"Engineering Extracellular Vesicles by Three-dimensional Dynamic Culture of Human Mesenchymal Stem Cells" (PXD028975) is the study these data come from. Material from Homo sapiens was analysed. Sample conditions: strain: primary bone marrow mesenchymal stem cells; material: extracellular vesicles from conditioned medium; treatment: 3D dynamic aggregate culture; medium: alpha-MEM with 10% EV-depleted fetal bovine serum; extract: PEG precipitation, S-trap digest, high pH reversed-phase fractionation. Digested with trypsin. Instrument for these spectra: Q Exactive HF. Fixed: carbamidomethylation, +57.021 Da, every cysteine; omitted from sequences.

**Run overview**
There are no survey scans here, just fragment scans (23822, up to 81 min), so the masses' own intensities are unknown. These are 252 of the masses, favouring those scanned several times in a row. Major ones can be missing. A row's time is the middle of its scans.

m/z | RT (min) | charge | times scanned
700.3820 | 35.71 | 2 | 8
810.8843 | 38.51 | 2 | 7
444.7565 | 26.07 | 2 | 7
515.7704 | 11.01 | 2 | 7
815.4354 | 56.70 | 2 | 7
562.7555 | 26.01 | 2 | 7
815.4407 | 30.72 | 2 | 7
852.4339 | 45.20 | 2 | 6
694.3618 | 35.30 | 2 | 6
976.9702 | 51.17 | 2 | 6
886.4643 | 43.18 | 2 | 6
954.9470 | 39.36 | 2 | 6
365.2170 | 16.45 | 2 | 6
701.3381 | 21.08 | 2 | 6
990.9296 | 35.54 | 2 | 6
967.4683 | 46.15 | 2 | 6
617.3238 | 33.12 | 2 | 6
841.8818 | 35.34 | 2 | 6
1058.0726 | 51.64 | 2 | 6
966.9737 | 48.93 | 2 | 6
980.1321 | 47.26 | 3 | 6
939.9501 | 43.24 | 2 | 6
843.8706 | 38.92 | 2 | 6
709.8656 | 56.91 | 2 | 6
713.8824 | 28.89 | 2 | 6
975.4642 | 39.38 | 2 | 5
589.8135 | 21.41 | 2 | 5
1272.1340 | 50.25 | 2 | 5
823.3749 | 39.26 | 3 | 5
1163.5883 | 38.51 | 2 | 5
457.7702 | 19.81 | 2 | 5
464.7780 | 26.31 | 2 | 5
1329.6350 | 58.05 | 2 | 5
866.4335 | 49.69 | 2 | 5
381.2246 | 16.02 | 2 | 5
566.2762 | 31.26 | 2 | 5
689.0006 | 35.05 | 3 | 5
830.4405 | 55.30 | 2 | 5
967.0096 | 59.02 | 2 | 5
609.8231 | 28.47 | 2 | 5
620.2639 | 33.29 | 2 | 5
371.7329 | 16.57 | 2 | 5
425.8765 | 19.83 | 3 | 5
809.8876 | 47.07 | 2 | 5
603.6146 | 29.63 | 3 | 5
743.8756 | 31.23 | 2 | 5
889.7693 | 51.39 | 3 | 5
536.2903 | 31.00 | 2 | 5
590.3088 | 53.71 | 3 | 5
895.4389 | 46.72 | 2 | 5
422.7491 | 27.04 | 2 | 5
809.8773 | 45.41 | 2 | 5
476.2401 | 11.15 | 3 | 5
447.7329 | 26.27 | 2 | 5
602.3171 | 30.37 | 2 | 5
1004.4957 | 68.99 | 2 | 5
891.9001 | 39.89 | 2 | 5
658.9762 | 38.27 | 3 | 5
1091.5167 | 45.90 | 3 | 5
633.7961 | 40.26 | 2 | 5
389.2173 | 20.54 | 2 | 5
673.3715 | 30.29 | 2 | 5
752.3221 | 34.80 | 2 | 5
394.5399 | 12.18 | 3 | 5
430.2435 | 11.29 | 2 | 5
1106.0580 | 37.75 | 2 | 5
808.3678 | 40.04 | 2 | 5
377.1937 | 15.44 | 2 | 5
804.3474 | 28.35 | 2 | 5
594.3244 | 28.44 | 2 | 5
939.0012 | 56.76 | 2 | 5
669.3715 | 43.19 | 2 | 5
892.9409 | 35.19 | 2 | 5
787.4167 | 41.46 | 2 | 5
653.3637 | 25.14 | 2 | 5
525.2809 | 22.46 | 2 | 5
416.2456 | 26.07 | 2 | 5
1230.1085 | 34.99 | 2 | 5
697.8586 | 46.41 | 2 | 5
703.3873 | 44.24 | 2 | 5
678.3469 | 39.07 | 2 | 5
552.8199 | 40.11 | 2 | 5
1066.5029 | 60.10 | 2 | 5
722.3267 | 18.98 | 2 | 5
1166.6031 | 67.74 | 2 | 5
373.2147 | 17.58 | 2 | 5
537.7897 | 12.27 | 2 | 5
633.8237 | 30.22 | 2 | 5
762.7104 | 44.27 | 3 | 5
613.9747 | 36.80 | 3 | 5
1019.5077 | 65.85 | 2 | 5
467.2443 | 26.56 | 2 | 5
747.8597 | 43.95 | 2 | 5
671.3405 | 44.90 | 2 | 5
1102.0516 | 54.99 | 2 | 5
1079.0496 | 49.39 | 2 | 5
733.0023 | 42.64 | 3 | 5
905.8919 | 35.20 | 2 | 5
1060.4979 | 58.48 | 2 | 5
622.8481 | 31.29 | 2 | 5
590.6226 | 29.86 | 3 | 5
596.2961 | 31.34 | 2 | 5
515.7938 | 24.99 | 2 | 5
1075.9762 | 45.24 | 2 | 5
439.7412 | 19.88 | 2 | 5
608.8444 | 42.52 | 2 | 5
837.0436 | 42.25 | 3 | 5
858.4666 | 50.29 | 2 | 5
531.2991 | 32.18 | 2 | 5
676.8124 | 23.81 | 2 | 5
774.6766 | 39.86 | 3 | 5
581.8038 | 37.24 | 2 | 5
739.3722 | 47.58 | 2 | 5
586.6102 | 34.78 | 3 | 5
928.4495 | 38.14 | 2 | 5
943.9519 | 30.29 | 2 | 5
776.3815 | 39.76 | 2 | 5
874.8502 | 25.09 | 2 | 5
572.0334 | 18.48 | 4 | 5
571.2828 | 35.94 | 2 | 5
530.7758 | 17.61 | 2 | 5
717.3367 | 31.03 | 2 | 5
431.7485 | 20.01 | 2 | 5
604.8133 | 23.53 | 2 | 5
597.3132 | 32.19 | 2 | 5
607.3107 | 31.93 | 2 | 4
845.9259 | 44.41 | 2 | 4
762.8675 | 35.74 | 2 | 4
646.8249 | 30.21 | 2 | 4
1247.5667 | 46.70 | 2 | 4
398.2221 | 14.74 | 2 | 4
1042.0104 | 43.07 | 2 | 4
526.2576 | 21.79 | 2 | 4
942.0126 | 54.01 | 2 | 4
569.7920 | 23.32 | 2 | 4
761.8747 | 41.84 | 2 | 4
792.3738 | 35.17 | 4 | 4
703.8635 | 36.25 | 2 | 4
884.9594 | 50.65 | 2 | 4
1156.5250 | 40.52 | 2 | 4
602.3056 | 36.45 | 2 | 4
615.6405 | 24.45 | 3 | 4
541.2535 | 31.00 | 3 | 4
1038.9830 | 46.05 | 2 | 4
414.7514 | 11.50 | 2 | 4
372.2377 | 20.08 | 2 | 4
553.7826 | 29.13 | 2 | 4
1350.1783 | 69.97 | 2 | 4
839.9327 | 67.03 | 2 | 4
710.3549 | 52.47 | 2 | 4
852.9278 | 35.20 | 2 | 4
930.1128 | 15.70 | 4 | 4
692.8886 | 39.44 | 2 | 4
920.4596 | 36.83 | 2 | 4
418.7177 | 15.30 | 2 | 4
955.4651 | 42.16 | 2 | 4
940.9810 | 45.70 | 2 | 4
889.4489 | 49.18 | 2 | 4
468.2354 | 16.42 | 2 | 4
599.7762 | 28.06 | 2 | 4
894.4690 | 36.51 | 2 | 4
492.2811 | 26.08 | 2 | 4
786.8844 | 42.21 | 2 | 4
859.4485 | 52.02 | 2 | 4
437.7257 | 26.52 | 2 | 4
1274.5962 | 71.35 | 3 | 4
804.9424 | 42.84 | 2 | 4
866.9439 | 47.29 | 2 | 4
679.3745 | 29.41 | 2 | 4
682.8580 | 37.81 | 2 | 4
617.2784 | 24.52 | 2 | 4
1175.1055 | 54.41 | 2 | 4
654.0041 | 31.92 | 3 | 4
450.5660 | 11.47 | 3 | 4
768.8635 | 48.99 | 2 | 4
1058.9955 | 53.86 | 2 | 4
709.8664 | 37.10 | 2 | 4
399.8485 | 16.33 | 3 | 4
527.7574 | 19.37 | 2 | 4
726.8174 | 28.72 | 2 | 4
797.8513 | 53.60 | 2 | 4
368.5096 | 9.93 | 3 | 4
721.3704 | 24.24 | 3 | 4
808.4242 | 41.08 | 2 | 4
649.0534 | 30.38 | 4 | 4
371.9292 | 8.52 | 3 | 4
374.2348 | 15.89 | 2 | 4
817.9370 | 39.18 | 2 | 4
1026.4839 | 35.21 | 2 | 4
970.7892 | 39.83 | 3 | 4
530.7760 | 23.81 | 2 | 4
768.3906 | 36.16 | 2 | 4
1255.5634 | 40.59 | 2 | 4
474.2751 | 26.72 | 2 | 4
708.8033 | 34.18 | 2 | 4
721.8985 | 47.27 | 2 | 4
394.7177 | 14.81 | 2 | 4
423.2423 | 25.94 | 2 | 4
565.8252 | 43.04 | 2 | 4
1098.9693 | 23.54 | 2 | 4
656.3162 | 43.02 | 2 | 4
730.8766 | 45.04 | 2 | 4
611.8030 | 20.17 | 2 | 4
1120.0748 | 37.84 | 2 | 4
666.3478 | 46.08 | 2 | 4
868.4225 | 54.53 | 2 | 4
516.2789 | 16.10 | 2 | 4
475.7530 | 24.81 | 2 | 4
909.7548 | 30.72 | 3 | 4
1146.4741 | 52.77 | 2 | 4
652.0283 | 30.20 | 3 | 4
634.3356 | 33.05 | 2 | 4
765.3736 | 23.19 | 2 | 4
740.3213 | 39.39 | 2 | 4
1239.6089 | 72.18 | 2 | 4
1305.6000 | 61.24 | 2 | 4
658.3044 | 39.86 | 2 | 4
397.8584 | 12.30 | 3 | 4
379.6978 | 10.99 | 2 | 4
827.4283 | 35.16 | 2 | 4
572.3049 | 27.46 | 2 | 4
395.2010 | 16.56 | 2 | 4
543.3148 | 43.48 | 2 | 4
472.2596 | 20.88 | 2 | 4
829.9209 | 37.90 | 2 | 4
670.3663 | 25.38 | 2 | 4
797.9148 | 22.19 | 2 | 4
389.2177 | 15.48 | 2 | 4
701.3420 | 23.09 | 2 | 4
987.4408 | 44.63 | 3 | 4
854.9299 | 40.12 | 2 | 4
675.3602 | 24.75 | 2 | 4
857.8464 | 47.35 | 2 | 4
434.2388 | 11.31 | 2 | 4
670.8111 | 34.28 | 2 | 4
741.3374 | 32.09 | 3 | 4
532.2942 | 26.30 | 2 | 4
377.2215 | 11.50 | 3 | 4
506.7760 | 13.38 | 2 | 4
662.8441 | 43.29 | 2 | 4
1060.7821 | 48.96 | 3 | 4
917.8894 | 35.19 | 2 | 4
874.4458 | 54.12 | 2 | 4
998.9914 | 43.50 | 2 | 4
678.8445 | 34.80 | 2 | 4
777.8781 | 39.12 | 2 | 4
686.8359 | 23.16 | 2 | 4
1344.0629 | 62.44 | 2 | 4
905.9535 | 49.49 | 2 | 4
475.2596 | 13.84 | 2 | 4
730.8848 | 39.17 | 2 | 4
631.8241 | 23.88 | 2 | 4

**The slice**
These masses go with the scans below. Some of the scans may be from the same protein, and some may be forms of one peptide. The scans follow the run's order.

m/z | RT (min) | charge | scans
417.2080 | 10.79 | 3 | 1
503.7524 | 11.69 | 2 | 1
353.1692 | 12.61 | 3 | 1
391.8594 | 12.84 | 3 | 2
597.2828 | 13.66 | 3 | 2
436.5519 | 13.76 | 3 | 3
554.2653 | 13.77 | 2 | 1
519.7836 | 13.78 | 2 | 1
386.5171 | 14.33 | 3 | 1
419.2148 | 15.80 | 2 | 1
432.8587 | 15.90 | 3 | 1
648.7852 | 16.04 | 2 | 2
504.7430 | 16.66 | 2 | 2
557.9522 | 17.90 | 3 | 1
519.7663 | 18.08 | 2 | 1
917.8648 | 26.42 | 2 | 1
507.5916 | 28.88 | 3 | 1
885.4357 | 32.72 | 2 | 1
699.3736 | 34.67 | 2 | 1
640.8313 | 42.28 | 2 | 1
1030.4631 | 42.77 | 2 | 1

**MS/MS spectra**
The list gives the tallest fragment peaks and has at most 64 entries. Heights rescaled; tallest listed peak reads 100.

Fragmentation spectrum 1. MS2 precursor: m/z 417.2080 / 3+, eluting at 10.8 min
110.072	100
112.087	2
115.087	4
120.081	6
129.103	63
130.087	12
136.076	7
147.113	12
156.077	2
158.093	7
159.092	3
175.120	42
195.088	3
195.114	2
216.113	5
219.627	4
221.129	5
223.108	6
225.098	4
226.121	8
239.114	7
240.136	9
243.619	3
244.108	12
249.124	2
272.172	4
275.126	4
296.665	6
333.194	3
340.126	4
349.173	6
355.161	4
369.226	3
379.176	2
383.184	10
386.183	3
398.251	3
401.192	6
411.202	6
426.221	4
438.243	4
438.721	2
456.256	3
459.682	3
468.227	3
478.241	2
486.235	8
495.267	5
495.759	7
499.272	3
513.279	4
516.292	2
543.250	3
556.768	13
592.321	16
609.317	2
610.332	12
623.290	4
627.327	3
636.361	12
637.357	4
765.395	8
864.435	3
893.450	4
Putative IDs: {"HTFLQHHSDK": 0.99}
Protein: Platelet-derived growth factor receptor beta (PDGFRB, P09619)
Explained peaks: 147.11 -> y1, 349.17 -> y3, 486.24 -> y4, 243.62 -> y4++, 623.29 -> y5, 864.44 -> y7, 239.11 -> b2, 386.18 -> b3, 499.27 -> b4, 627.33 -> b5, 129.10 -> y1-H2O, 130.09 -> y1-NH3, 609.32 -> b5-H2O, 543.25 -> b9-H2O++, 411.20 -> p-H2O+++, 340.13 -> internal-HSD, 110.07 -> Imm-H, 120.08 -> Imm-F

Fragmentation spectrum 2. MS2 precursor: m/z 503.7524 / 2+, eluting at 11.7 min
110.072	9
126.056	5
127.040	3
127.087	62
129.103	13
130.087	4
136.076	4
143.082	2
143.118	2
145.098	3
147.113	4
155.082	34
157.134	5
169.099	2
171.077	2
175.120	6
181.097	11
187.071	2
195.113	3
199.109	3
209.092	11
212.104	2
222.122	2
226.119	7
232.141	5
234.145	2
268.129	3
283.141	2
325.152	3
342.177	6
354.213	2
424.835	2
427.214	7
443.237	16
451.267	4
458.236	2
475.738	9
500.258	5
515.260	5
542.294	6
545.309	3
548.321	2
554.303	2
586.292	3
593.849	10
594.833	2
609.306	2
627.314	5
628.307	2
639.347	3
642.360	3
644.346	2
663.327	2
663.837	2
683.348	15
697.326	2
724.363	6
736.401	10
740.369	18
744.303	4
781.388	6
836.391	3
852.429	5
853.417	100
Putative IDs: {"GPAGPPGGPGDK": 0.90}
Protein: Collagen alpha-2(V) chain (COL5A2, P05997)
Explained peaks: 147.11 -> y1, 627.31 -> y7, 724.36 -> y8, 781.39 -> y9, 852.43 -> y10, 155.08 -> b2, 226.12 -> b3, 283.14 -> b4, 129.10 -> y1-H2O, 130.09 -> y1-NH3, 609.31 -> y7-H2O, 127.09 -> a2, 212.10 -> internal-PGG

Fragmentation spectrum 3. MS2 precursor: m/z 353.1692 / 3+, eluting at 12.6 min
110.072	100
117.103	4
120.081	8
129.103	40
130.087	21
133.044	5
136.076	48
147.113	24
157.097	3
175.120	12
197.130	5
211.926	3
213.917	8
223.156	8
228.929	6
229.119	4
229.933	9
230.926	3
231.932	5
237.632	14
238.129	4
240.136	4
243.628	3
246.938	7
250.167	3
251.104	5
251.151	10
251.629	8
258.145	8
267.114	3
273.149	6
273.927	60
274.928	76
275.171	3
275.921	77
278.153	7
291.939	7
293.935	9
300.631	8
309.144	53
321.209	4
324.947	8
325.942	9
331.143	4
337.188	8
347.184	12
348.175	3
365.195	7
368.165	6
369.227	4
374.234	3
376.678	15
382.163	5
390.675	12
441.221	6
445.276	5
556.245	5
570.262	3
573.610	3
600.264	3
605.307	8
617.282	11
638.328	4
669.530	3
Putative IDs: {"HLNHDYMK": 0.99}
Protein: Protein Niban 1 (NIBAN1, Q9BZQ8)
Explained peaks: 147.11 -> y1, 278.15 -> y2, 441.22 -> y3, 556.25 -> y4, 251.15 -> b2, 365.20 -> b3, 251.63 -> b4++, 617.28 -> b5, 309.14 -> b5++, 390.68 -> b6++, 129.10 -> y1-H2O, 130.09 -> y1-NH3, 347.18 -> b3-H2O, 300.63 -> b5-NH3++, 382.16 -> b6-NH3++, 223.16 -> a2, 110.07 -> Imm-H, 136.08 -> Imm-Y

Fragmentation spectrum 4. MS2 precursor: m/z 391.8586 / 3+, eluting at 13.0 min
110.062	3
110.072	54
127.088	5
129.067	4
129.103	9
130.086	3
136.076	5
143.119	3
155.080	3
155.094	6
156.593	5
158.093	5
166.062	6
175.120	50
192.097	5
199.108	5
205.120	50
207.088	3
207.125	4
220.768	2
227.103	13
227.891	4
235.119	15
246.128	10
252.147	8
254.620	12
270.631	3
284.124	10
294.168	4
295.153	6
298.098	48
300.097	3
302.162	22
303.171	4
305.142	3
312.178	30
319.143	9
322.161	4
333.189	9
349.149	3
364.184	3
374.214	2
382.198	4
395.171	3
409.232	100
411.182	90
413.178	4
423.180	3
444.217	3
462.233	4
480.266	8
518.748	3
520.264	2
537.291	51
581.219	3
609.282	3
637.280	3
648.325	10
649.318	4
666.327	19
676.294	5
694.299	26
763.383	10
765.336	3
Putative IDs: {"HCLPEGAPHR": 0.99}
Protein: Nidogen-2 (NID2, Q14112)
Explained peaks: 175.12 -> y1, 312.18 -> y2, 156.59 -> y2++, 409.23 -> y3, 205.12 -> y3++, 480.27 -> y4, 537.29 -> y5, 666.33 -> y6, 763.38 -> y7, 382.20 -> y7++, 298.10 -> b2, 411.18 -> b3, 254.62 -> b4++, 637.28 -> b5, 319.14 -> b5++, 694.30 -> b6, 765.34 -> b7, 158.09 -> y1-NH3, 294.17 -> y2-H2O, 295.15 -> y2-NH3, 520.26 -> y5-NH3, 648.33 -> y6-H2O, 676.29 -> b6-H2O, 609.28 -> a5, 129.07 -> internal-GA, 199.11 -> internal-PE-CO, 207.13 -> internal-PH-CO, 227.10 -> internal-PE, 235.12 -> internal-PH, 284.12 -> internal-PEG, 110.07 -> Imm-H

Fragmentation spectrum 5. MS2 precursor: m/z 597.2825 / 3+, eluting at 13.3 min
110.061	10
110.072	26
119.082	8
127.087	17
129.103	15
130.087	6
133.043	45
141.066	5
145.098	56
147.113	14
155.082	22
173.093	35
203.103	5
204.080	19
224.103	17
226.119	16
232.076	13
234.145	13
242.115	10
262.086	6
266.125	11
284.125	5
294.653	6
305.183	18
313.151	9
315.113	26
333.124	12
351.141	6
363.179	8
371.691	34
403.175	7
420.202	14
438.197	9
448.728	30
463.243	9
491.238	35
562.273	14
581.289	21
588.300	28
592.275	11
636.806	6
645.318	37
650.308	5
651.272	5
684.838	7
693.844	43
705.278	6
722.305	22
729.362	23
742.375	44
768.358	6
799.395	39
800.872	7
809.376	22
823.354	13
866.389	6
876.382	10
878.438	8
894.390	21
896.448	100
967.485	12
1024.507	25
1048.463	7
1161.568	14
Putative IDs: {"ATCAPQHGAPGPGPADASK": 0.99}
Protein: Filamin-A (FLNA, P21333)
Explained peaks: 147.11 -> y1, 234.15 -> y2, 305.18 -> y3, 588.30 -> y6, 294.65 -> y6++, 645.32 -> y7, 742.38 -> y8, 371.69 -> y8++, 799.40 -> y9, 896.45 -> y10, 448.73 -> y10++, 967.49 -> y11, 1024.51 -> y12, 1161.57 -> y13, 581.29 -> y13++, 693.84 -> y15++, 729.36 -> y16++, 809.38 -> y17++, 173.09 -> b2, 333.12 -> b3, 823.35 -> b8, 894.39 -> b9, 1048.46 -> b11, 129.10 -> y1-H2O, 130.09 -> y1-NH3, 363.18 -> y8-NH3++, 878.44 -> y10-H2O, 636.81 -> y14-NH3++, 684.84 -> y15-H2O++, 155.08 -> b2-H2O, 315.11 -> b3-H2O, 876.38 -> b9-H2O, 145.10 -> a2, 866.39 -> a9, 204.08 -> internal-CA-CO, 226.12 -> internal-PQ, 232.08 -> internal-CA, 262.09 -> internal-TC, 266.13 -> internal-QH, 284.13 -> internal-PAD, 420.20 -> internal-PQHG, 438.20 -> internal-PGPAD, 491.24 -> internal-PQHGA, 110.07 -> Imm-H, 133.04 -> Imm-C(cam)

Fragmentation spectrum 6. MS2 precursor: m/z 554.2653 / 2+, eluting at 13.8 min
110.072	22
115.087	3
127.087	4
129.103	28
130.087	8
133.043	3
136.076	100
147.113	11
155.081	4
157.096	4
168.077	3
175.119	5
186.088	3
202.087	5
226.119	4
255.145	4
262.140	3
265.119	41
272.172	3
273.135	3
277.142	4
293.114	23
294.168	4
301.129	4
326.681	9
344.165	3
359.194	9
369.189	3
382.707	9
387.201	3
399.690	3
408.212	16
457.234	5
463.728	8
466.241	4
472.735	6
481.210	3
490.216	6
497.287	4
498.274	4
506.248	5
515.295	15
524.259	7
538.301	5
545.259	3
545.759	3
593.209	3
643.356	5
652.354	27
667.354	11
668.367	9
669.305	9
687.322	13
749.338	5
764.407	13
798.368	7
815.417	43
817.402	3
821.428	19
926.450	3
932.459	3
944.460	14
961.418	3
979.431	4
Putative IDs: {"YEYHRPDK": 0.99}
Protein: Complement C5 (C5, P01031)
Explained peaks: 147.11 -> y1, 262.14 -> y2, 359.19 -> y3, 515.30 -> y4, 652.35 -> y5, 326.68 -> y5++, 815.42 -> y6, 408.21 -> y6++, 944.46 -> y7, 472.74 -> y7++, 293.11 -> b2, 749.34 -> b5, 961.42 -> b7, 481.21 -> b7++, 129.10 -> y1-H2O, 130.09 -> y1-NH3, 497.29 -> y4-H2O, 926.45 -> y7-H2O, 463.73 -> y7-H2O++, 265.12 -> a2, 545.26 -> p-H2O++, 273.14 -> internal-YH-CO, 294.17 -> internal-HR, 301.13 -> internal-YH, 369.19 -> internal-RPD, 457.23 -> internal-YHR, 506.25 -> internal-HRPD, 110.07 -> Imm-H, 136.08 -> Imm-Y, 545.76 -> p-H2O++ isotope

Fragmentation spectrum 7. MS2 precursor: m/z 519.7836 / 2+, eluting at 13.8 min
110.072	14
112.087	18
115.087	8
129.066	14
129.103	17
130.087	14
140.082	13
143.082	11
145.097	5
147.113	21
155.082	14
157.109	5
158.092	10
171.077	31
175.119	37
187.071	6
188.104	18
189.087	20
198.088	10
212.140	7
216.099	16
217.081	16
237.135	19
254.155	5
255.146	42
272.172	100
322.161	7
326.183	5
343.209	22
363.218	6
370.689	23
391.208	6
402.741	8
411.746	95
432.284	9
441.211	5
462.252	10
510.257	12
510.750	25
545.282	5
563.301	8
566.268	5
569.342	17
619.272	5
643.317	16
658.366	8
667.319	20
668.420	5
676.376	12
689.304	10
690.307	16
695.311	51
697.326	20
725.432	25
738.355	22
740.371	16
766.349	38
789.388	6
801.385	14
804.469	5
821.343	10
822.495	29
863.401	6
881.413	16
Putative IDs: {"TDPGVHATLK": 0.99}
Protein: Collagen alpha-2(V) chain (COL5A2, P05997)
Explained peaks: 147.11 -> y1, 432.28 -> y4, 569.34 -> y5, 668.42 -> y6, 725.43 -> y7, 363.22 -> y7++, 822.50 -> y8, 411.75 -> y8++, 217.08 -> b2, 129.10 -> y1-H2O, 130.09 -> y1-NH3, 804.47 -> y8-H2O, 402.74 -> y8-H2O++, 189.09 -> a2, 391.21 -> internal-PGVH, 110.07 -> Imm-H

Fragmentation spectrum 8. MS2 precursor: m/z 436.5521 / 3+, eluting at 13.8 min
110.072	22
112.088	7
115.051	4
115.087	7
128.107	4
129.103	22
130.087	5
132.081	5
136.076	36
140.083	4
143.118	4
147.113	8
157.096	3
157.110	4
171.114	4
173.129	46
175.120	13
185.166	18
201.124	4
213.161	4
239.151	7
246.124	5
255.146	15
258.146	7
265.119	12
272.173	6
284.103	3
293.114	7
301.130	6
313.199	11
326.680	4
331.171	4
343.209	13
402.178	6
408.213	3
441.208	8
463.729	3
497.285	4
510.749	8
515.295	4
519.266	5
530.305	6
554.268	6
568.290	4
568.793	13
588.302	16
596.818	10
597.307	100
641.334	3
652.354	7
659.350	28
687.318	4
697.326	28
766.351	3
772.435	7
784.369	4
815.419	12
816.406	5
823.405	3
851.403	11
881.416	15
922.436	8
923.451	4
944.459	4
Relative to scan 6, this peptide measures about 200.12 Da heavier. Shared peaks include scan 6's y1, y4, y5, y5++, y6, y6++ and y7.
Putative IDs: {"TVYEYHRPDK": 0.95}
Protein: Complement C5 (C5, P01031)
Explained peaks: 147.11 -> y1, 515.30 -> y4, 652.35 -> y5, 326.68 -> y5++, 815.42 -> y6, 408.21 -> y6++, 944.46 -> y7, 554.27 -> y8++, 201.12 -> b2, 129.10 -> y1-H2O, 130.09 -> y1-NH3, 497.29 -> y4-H2O, 463.73 -> y7-H2O++, 173.13 -> a2, 110.07 -> Imm-H, 112.09 -> Imm-R-NH3, 136.08 -> Imm-Y

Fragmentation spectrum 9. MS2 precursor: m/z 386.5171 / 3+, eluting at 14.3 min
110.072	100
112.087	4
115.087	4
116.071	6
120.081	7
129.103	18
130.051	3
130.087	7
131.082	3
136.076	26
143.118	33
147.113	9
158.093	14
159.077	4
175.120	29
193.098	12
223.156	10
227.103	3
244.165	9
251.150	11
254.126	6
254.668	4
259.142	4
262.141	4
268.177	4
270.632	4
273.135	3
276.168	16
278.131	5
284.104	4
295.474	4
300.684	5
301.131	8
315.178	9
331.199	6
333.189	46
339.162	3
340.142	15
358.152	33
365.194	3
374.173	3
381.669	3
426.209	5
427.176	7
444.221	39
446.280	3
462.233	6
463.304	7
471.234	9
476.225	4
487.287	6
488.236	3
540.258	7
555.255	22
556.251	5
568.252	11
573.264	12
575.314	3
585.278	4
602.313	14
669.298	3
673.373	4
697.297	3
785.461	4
Putative IDs: {"GYHLNEE(-h2o)GTR": 0.85, "something else": 0.15}
Protein: Fibulin-1 (FBLN1, P23142)
Explained peaks: 175.12 -> y1, 276.17 -> y2, 333.19 -> y3, 444.22 -> y4, 573.26 -> y5, 358.15 -> b3, 471.23 -> b4, 585.28 -> b5, 158.09 -> y1-NH3, 259.14 -> y2-NH3, 315.18 -> y3-H2O, 426.21 -> y4-H2O, 555.26 -> y5-H2O, 278.13 -> y5-H2O++, 669.30 -> y6-H2O, 340.14 -> b3-H2O, 568.25 -> b5-NH3, 697.30 -> b6-NH3, 193.10 -> a2, 131.08 -> internal-GT-CO, 159.08 -> internal-GT, 223.16 -> internal-HL-CO, 251.15 -> internal-HL, 273.14 -> internal-YH-CO, 301.13 -> internal-YH, 365.19 -> internal-HLN, 110.07 -> Imm-H, 112.09 -> Imm-R-NH3, 136.08 -> Imm-Y

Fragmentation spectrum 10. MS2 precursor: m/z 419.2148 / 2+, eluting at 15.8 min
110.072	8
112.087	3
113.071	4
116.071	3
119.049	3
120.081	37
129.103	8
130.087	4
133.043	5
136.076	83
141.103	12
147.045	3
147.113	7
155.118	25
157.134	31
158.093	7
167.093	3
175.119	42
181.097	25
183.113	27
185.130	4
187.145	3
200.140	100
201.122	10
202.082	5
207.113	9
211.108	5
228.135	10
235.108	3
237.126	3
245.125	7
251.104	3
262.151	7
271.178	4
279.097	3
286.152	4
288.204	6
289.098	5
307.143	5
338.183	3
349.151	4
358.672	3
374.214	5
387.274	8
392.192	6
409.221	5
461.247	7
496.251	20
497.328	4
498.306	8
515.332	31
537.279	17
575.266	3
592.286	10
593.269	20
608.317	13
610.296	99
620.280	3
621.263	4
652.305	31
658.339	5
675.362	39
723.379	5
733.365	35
Putative IDs: unidentified

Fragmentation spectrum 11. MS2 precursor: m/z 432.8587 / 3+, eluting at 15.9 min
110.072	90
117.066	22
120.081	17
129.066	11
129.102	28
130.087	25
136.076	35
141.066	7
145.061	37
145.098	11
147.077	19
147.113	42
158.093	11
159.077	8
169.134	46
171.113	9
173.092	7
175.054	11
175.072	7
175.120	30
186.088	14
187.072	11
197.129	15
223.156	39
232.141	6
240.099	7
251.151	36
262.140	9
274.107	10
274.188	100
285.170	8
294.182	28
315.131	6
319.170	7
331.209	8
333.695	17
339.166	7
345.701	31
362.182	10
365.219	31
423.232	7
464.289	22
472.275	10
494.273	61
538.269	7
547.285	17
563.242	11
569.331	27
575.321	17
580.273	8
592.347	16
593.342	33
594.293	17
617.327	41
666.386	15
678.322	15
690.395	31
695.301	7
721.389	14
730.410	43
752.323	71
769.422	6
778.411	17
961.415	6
Putative IDs: {"ATYDGNHDTFR": 0.99}
Protein: ER lumen protein-retaining receptor 2 (KDELR2, P33947) (or a close relative)
Explained peaks: 175.12 -> y1, 423.23 -> y3, 538.27 -> y4, 961.42 -> y8, 173.09 -> b2, 158.09 -> y1-NH3, 145.10 -> a2, 110.07 -> Imm-H, 120.08 -> Imm-F, 136.08 -> Imm-Y
Probable second peptide in the scan: SSPVYVGR [z=2] - 175.07 -> b2, 232.14 -> y2, 331.21 -> y3, 494.27 -> y4, 593.34 -> y5, 690.40 -> y6

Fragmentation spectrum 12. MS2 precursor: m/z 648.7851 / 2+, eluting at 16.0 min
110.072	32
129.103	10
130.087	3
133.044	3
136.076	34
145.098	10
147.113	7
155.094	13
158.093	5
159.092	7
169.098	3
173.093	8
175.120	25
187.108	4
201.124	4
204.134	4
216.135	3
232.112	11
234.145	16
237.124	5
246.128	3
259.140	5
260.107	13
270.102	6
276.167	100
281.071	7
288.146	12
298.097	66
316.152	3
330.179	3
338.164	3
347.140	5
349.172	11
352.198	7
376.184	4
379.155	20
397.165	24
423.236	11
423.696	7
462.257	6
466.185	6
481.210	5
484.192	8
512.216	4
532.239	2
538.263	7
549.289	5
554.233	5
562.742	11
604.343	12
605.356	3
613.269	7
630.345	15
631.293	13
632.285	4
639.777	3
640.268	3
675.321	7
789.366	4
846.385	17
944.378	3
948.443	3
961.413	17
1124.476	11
The same neutral mass as scan 11, at another charge and at about the same time. Recurring here: scan 11's b2, y1, y3, y4 and y8.
Putative IDs: {"ATYDGNHDTFR": 0.99}
Protein: ER lumen protein-retaining receptor 2 (KDELR2, P33947) (or a close relative)
Explained peaks: 175.12 -> y1, 423.24 -> y3, 538.26 -> y4, 675.32 -> y5, 338.16 -> y5++, 789.37 -> y6, 846.39 -> y7, 423.70 -> y7++, 961.41 -> y8, 481.21 -> y8++, 1124.48 -> y9, 562.74 -> y9++, 613.27 -> y10++, 173.09 -> b2, 158.09 -> y1-NH3, 944.38 -> y8-NH3, 554.23 -> y9-NH3++, 145.10 -> a2, 639.78 -> p-H2O++, 640.27 -> p-NH3++, 110.07 -> Imm-H, 136.08 -> Imm-Y

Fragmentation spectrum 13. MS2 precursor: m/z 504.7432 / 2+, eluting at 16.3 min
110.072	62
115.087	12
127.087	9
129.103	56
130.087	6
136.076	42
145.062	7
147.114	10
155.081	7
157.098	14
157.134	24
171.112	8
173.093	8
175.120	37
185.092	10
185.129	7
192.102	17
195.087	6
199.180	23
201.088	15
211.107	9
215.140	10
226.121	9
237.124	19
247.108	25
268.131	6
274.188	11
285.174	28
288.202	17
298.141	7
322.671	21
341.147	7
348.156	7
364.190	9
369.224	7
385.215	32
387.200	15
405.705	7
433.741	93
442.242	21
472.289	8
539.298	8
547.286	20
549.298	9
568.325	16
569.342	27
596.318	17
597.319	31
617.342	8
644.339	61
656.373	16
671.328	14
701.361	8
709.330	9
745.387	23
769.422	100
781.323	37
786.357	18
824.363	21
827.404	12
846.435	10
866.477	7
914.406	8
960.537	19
Putative IDs: {"ALDCSSSIR": 0.75, "something else": 0.25}
Protein: Metastasis-associated protein MTA2 (MTA2, O94776), if the peptide is right
Explained peaks: 175.12 -> y1, 288.20 -> y2, 549.30 -> y5, 709.33 -> y6, 824.36 -> y7, 185.13 -> b2, 157.13 -> a2

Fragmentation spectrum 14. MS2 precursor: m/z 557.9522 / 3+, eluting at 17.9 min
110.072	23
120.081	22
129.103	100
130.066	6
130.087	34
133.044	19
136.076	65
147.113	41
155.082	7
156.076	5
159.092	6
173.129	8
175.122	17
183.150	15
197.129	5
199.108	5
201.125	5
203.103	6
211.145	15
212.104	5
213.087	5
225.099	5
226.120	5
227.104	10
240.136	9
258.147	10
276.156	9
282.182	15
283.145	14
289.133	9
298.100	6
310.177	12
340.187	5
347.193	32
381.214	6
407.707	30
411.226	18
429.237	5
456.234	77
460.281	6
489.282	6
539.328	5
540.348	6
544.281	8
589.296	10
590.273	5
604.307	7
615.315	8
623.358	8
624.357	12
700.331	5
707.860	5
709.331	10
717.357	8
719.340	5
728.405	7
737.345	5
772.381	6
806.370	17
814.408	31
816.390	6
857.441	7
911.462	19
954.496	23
Putative IDs: {"KQ(deam)TACKPEIAYAYK": 0.99}
Protein: Complement C5 (C5, P01031)
Explained peaks: 147.11 -> y1, 310.18 -> y2, 381.21 -> y3, 544.28 -> y4, 615.32 -> y5, 728.41 -> y6, 857.44 -> y7, 954.50 -> y8, 707.86 -> y12++, 772.38 -> y13++, 258.15 -> b2, 129.10 -> y1-H2O, 130.09 -> y1-NH3, 240.14 -> b2-H2O, 340.19 -> internal-PEI, 411.23 -> internal-PEIA, 133.04 -> Imm-C(cam), 136.08 -> Imm-Y

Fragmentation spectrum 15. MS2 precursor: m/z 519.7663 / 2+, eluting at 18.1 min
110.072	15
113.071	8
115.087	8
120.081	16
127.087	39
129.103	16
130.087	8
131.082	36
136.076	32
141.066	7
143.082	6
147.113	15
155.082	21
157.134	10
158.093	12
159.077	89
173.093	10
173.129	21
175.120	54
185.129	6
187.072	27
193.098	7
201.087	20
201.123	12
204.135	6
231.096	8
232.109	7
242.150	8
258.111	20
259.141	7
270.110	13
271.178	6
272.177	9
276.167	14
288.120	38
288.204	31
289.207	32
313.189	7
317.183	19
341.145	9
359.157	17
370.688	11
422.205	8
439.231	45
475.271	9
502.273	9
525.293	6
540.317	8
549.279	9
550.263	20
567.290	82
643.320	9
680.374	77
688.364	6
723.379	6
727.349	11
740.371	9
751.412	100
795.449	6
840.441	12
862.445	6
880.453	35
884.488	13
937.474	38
Putative IDs: {"TGEALQYTR": 0.99}
Protein: Collagen alpha-1(VI) chain (COL6A1, P12109)
Explained peaks: 175.12 -> y1, 276.17 -> y2, 439.23 -> y3, 567.29 -> y4, 680.37 -> y5, 751.41 -> y6, 880.45 -> y7, 937.47 -> y8, 159.08 -> b2, 288.12 -> b3, 359.16 -> b4, 158.09 -> y1-NH3, 259.14 -> y2-NH3, 422.21 -> y3-NH3, 549.28 -> y4-H2O, 550.26 -> y4-NH3, 862.45 -> y7-H2O, 141.07 -> b2-H2O, 270.11 -> b3-H2O, 341.15 -> b4-H2O, 131.08 -> a2, 157.13 -> internal-AL-CO, 173.09 -> internal-EA-CO, 185.13 -> internal-AL, 187.07 -> internal-GE, 201.09 -> internal-EA, 242.15 -> internal-LQ, 258.11 -> internal-GEA, 313.19 -> internal-ALQ, 136.08 -> Imm-Y

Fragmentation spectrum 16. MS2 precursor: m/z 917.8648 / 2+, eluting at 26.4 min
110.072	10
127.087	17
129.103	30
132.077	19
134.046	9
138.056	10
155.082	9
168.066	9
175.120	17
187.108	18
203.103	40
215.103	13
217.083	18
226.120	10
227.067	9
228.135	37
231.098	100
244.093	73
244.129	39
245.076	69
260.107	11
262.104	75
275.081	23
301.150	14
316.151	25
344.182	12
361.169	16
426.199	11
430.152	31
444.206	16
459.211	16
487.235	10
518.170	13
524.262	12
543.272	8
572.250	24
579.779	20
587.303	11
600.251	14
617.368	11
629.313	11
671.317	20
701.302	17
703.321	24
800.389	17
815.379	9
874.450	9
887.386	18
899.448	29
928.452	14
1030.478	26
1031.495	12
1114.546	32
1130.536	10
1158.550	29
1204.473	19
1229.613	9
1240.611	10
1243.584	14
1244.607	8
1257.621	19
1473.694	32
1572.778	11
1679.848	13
Putative IDs: {"NCQDIDECVTGIHNC": 0.85, "something else": 0.15}
Protein: Fibulin-1 (FBLN1, P23142)
Explained peaks: 430.15 -> y3, 600.25 -> y5, 701.30 -> y6, 1204.47 -> y10, 275.08 -> b2, 518.17 -> b4, 110.07 -> Imm-H

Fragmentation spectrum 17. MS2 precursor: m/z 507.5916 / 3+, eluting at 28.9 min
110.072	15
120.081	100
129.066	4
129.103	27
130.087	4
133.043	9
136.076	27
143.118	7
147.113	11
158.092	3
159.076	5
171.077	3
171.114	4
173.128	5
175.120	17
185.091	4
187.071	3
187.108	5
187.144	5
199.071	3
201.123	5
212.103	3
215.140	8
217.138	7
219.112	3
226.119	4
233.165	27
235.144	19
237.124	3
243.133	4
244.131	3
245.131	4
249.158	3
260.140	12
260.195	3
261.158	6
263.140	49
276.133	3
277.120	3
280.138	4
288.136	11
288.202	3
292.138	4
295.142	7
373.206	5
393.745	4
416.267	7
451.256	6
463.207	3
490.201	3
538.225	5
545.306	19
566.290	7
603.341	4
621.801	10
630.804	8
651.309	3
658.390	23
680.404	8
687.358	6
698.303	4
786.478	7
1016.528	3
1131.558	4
Putative IDs: {"FLEDDDKLEQIR": 0.99}
Protein: Tryptophan--tRNA ligase, cytoplasmic (WARS1, P23381)
Explained peaks: 175.12 -> y1, 288.20 -> y2, 416.27 -> y3, 545.31 -> y4, 658.39 -> y5, 786.48 -> y6, 393.75 -> y6++, 451.26 -> y7++, 1016.53 -> y8, 1131.56 -> y9, 566.29 -> y9++, 630.80 -> y10++, 687.36 -> y11++, 261.16 -> b2, 158.09 -> y1-NH3, 621.80 -> y10-H2O++, 233.17 -> a2, 215.14 -> internal-LE-CO, 243.13 -> internal-LE, 244.13 -> internal-DK, 120.08 -> Imm-F

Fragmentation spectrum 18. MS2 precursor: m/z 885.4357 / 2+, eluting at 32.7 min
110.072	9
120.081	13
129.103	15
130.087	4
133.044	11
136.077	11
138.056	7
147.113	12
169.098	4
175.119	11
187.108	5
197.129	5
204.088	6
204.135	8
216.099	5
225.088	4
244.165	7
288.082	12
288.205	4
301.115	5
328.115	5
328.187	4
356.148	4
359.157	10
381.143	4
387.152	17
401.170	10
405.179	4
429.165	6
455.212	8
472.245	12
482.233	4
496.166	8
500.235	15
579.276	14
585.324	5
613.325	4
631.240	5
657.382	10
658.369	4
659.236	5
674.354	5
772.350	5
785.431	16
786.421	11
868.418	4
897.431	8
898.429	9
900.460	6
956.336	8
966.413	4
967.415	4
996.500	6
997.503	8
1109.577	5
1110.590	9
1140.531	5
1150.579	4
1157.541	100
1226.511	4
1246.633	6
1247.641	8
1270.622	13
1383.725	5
Putative IDs: {"GDDVLLPCDQPSNLAR": 0.90}
Protein: Semaphorin-4G (SEMA4G, Q9NTN9)
Explained peaks: 175.12 -> y1, 785.43 -> y7, 900.46 -> y8, 1157.54 -> y10, 579.28 -> y10++, 1270.62 -> y11, 1383.73 -> y12, 288.08 -> b3, 387.15 -> b4, 500.24 -> b5, 613.33 -> b6, 1140.53 -> y10-NH3, 482.23 -> b5-H2O, 967.42 -> b9-H2O, 359.16 -> a4, 472.25 -> a5, 585.32 -> a6, 328.19 -> internal-DVL, 133.04 -> Imm-C(cam)

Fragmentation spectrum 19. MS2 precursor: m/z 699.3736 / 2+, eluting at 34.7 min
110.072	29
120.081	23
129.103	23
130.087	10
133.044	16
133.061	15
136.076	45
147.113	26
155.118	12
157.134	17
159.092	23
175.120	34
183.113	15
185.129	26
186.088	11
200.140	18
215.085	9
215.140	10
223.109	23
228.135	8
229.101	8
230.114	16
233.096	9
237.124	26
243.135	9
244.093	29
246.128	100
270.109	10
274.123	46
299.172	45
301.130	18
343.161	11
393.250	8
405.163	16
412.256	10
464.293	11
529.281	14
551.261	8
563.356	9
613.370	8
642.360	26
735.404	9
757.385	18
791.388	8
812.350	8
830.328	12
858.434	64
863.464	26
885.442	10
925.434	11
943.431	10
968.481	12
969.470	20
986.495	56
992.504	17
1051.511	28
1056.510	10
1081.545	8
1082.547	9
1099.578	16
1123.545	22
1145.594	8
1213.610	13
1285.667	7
Putative IDs: {"IANLQTDLSD(-h2o)GLR": 0.70, "IANLQTDLS(-h2o)DGLR": 0.15, "something else": 0.15}
Protein: Filamin-A (FLNA, P21333)
Explained peaks (best match): 175.12 -> y1, 642.36 -> y6, 757.39 -> y7, 858.43 -> y8, 986.50 -> y9, 1099.58 -> y10, 1213.61 -> y11, 185.13 -> b2, 299.17 -> b3, 412.26 -> b4, 968.48 -> y9-H2O, 969.47 -> y9-NH3, 1082.55 -> y10-NH3, 157.13 -> a2

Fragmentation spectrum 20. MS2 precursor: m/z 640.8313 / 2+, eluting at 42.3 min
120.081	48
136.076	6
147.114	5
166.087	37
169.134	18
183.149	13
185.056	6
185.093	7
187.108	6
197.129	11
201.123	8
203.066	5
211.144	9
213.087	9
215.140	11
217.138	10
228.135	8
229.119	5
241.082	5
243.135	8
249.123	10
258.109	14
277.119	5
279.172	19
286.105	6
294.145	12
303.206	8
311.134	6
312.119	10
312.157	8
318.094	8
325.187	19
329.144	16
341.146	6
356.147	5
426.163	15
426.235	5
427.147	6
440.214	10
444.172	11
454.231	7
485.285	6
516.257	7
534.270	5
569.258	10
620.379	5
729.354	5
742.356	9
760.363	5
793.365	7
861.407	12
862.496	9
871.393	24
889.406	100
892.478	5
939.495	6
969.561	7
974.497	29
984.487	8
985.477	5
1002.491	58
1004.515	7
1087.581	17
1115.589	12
Putative IDs: {"EFTRPEEIIF": 0.99}
Protein: Fibulin-1 (FBLN1, P23142)
Explained peaks: 166.09 -> y1, 279.17 -> y2, 277.12 -> b2, 534.27 -> b4, 760.36 -> b6, 889.41 -> b7, 1002.49 -> b8, 516.26 -> b4-H2O, 742.36 -> b6-H2O, 871.39 -> b7-H2O, 984.49 -> b8-H2O, 249.12 -> a2, 861.41 -> a7, 974.50 -> a8, 215.14 -> internal-EI-CO, 243.14 -> internal-EI, 356.15 -> internal-PEE, 120.08 -> Imm-F

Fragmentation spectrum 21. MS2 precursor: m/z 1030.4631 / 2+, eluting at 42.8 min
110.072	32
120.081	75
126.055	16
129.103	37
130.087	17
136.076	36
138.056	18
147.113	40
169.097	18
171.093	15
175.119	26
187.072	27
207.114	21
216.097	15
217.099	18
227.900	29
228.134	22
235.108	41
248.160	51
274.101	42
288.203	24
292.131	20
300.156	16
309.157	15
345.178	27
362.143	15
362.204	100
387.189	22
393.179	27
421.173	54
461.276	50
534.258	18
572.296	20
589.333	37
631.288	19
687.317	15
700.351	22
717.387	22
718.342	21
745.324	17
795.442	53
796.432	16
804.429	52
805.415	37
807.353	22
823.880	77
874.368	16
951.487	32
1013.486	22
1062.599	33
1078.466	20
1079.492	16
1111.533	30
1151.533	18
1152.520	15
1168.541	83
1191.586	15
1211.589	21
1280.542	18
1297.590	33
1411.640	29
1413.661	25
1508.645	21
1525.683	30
Putative IDs: no confident match

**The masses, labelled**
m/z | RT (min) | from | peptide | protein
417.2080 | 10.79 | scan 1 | HTFLQHHSDK | PDGFRB
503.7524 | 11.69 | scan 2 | GPAGPPGGPGDK | COL5A2
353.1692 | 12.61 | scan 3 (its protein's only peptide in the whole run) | HLNHDYMK | NIBAN1 (rests on one peptide)
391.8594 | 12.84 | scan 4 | HCLPEGAPHR | NID2
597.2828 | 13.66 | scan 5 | ATCAPQHGAPGPGPADASK | FLNA
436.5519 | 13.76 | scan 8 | TVYEYHRPDK | C5
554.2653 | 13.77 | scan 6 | YEYHRPDK | C5
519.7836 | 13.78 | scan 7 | TDPGVHATLK | COL5A2
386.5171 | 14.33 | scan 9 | GYHLNEE(-h2o)GTR | FBLN1
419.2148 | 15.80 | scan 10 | unlabelled | -
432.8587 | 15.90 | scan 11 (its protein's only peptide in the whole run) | ATYDGNHDTFR | KDELR2 (or a close relative) (rests on one peptide)
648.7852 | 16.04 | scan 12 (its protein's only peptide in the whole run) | ATYDGNHDTFR | KDELR2 (or a close relative) (rests on one peptide)
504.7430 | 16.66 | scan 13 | ALDCSSSIR (uncertain) | MTA2, if the peptide is right
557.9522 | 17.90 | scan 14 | KQ(deam)TACKPEIAYAYK | C5
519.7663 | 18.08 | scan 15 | TGEALQYTR | COL6A1
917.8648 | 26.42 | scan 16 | NCQDIDECVTGIHNC | FBLN1
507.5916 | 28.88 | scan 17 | FLEDDDKLEQIR | WARS1
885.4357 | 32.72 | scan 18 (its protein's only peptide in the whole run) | GDDVLLPCDQPSNLAR | SEMA4G (rests on one peptide)
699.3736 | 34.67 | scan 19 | IANLQTDLSD(-h2o)GLR (site uncertain) | FLNA
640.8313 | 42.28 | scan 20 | EFTRPEEIIF | FBLN1
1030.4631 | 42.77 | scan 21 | unlabelled | -

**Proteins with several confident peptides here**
- Scans 2 and 7: 2 peptides of Collagen alpha-2(V) chain (COL5A2, P05997). These scans cover residues 957-968 and 1264-1273 of its 1499 residues.
- Scans 5 and 19: 2 peptides of Filamin-A (FLNA, P21333). These scans cover residues 64-76 and 2541-2559 of its 2647 residues.
- Scans 6, 8 and 14: 3 peptides of Complement C5 (C5, P01031). These scans cover residues 1494-1503 and 1549-1562 of its 1676 residues.
- Scans 9, 16 and 20: 3 peptides of Fibulin-1 (FBLN1, P23142). These scans cover residues 344-353, 522-536 and 608-617 of its 703 residues.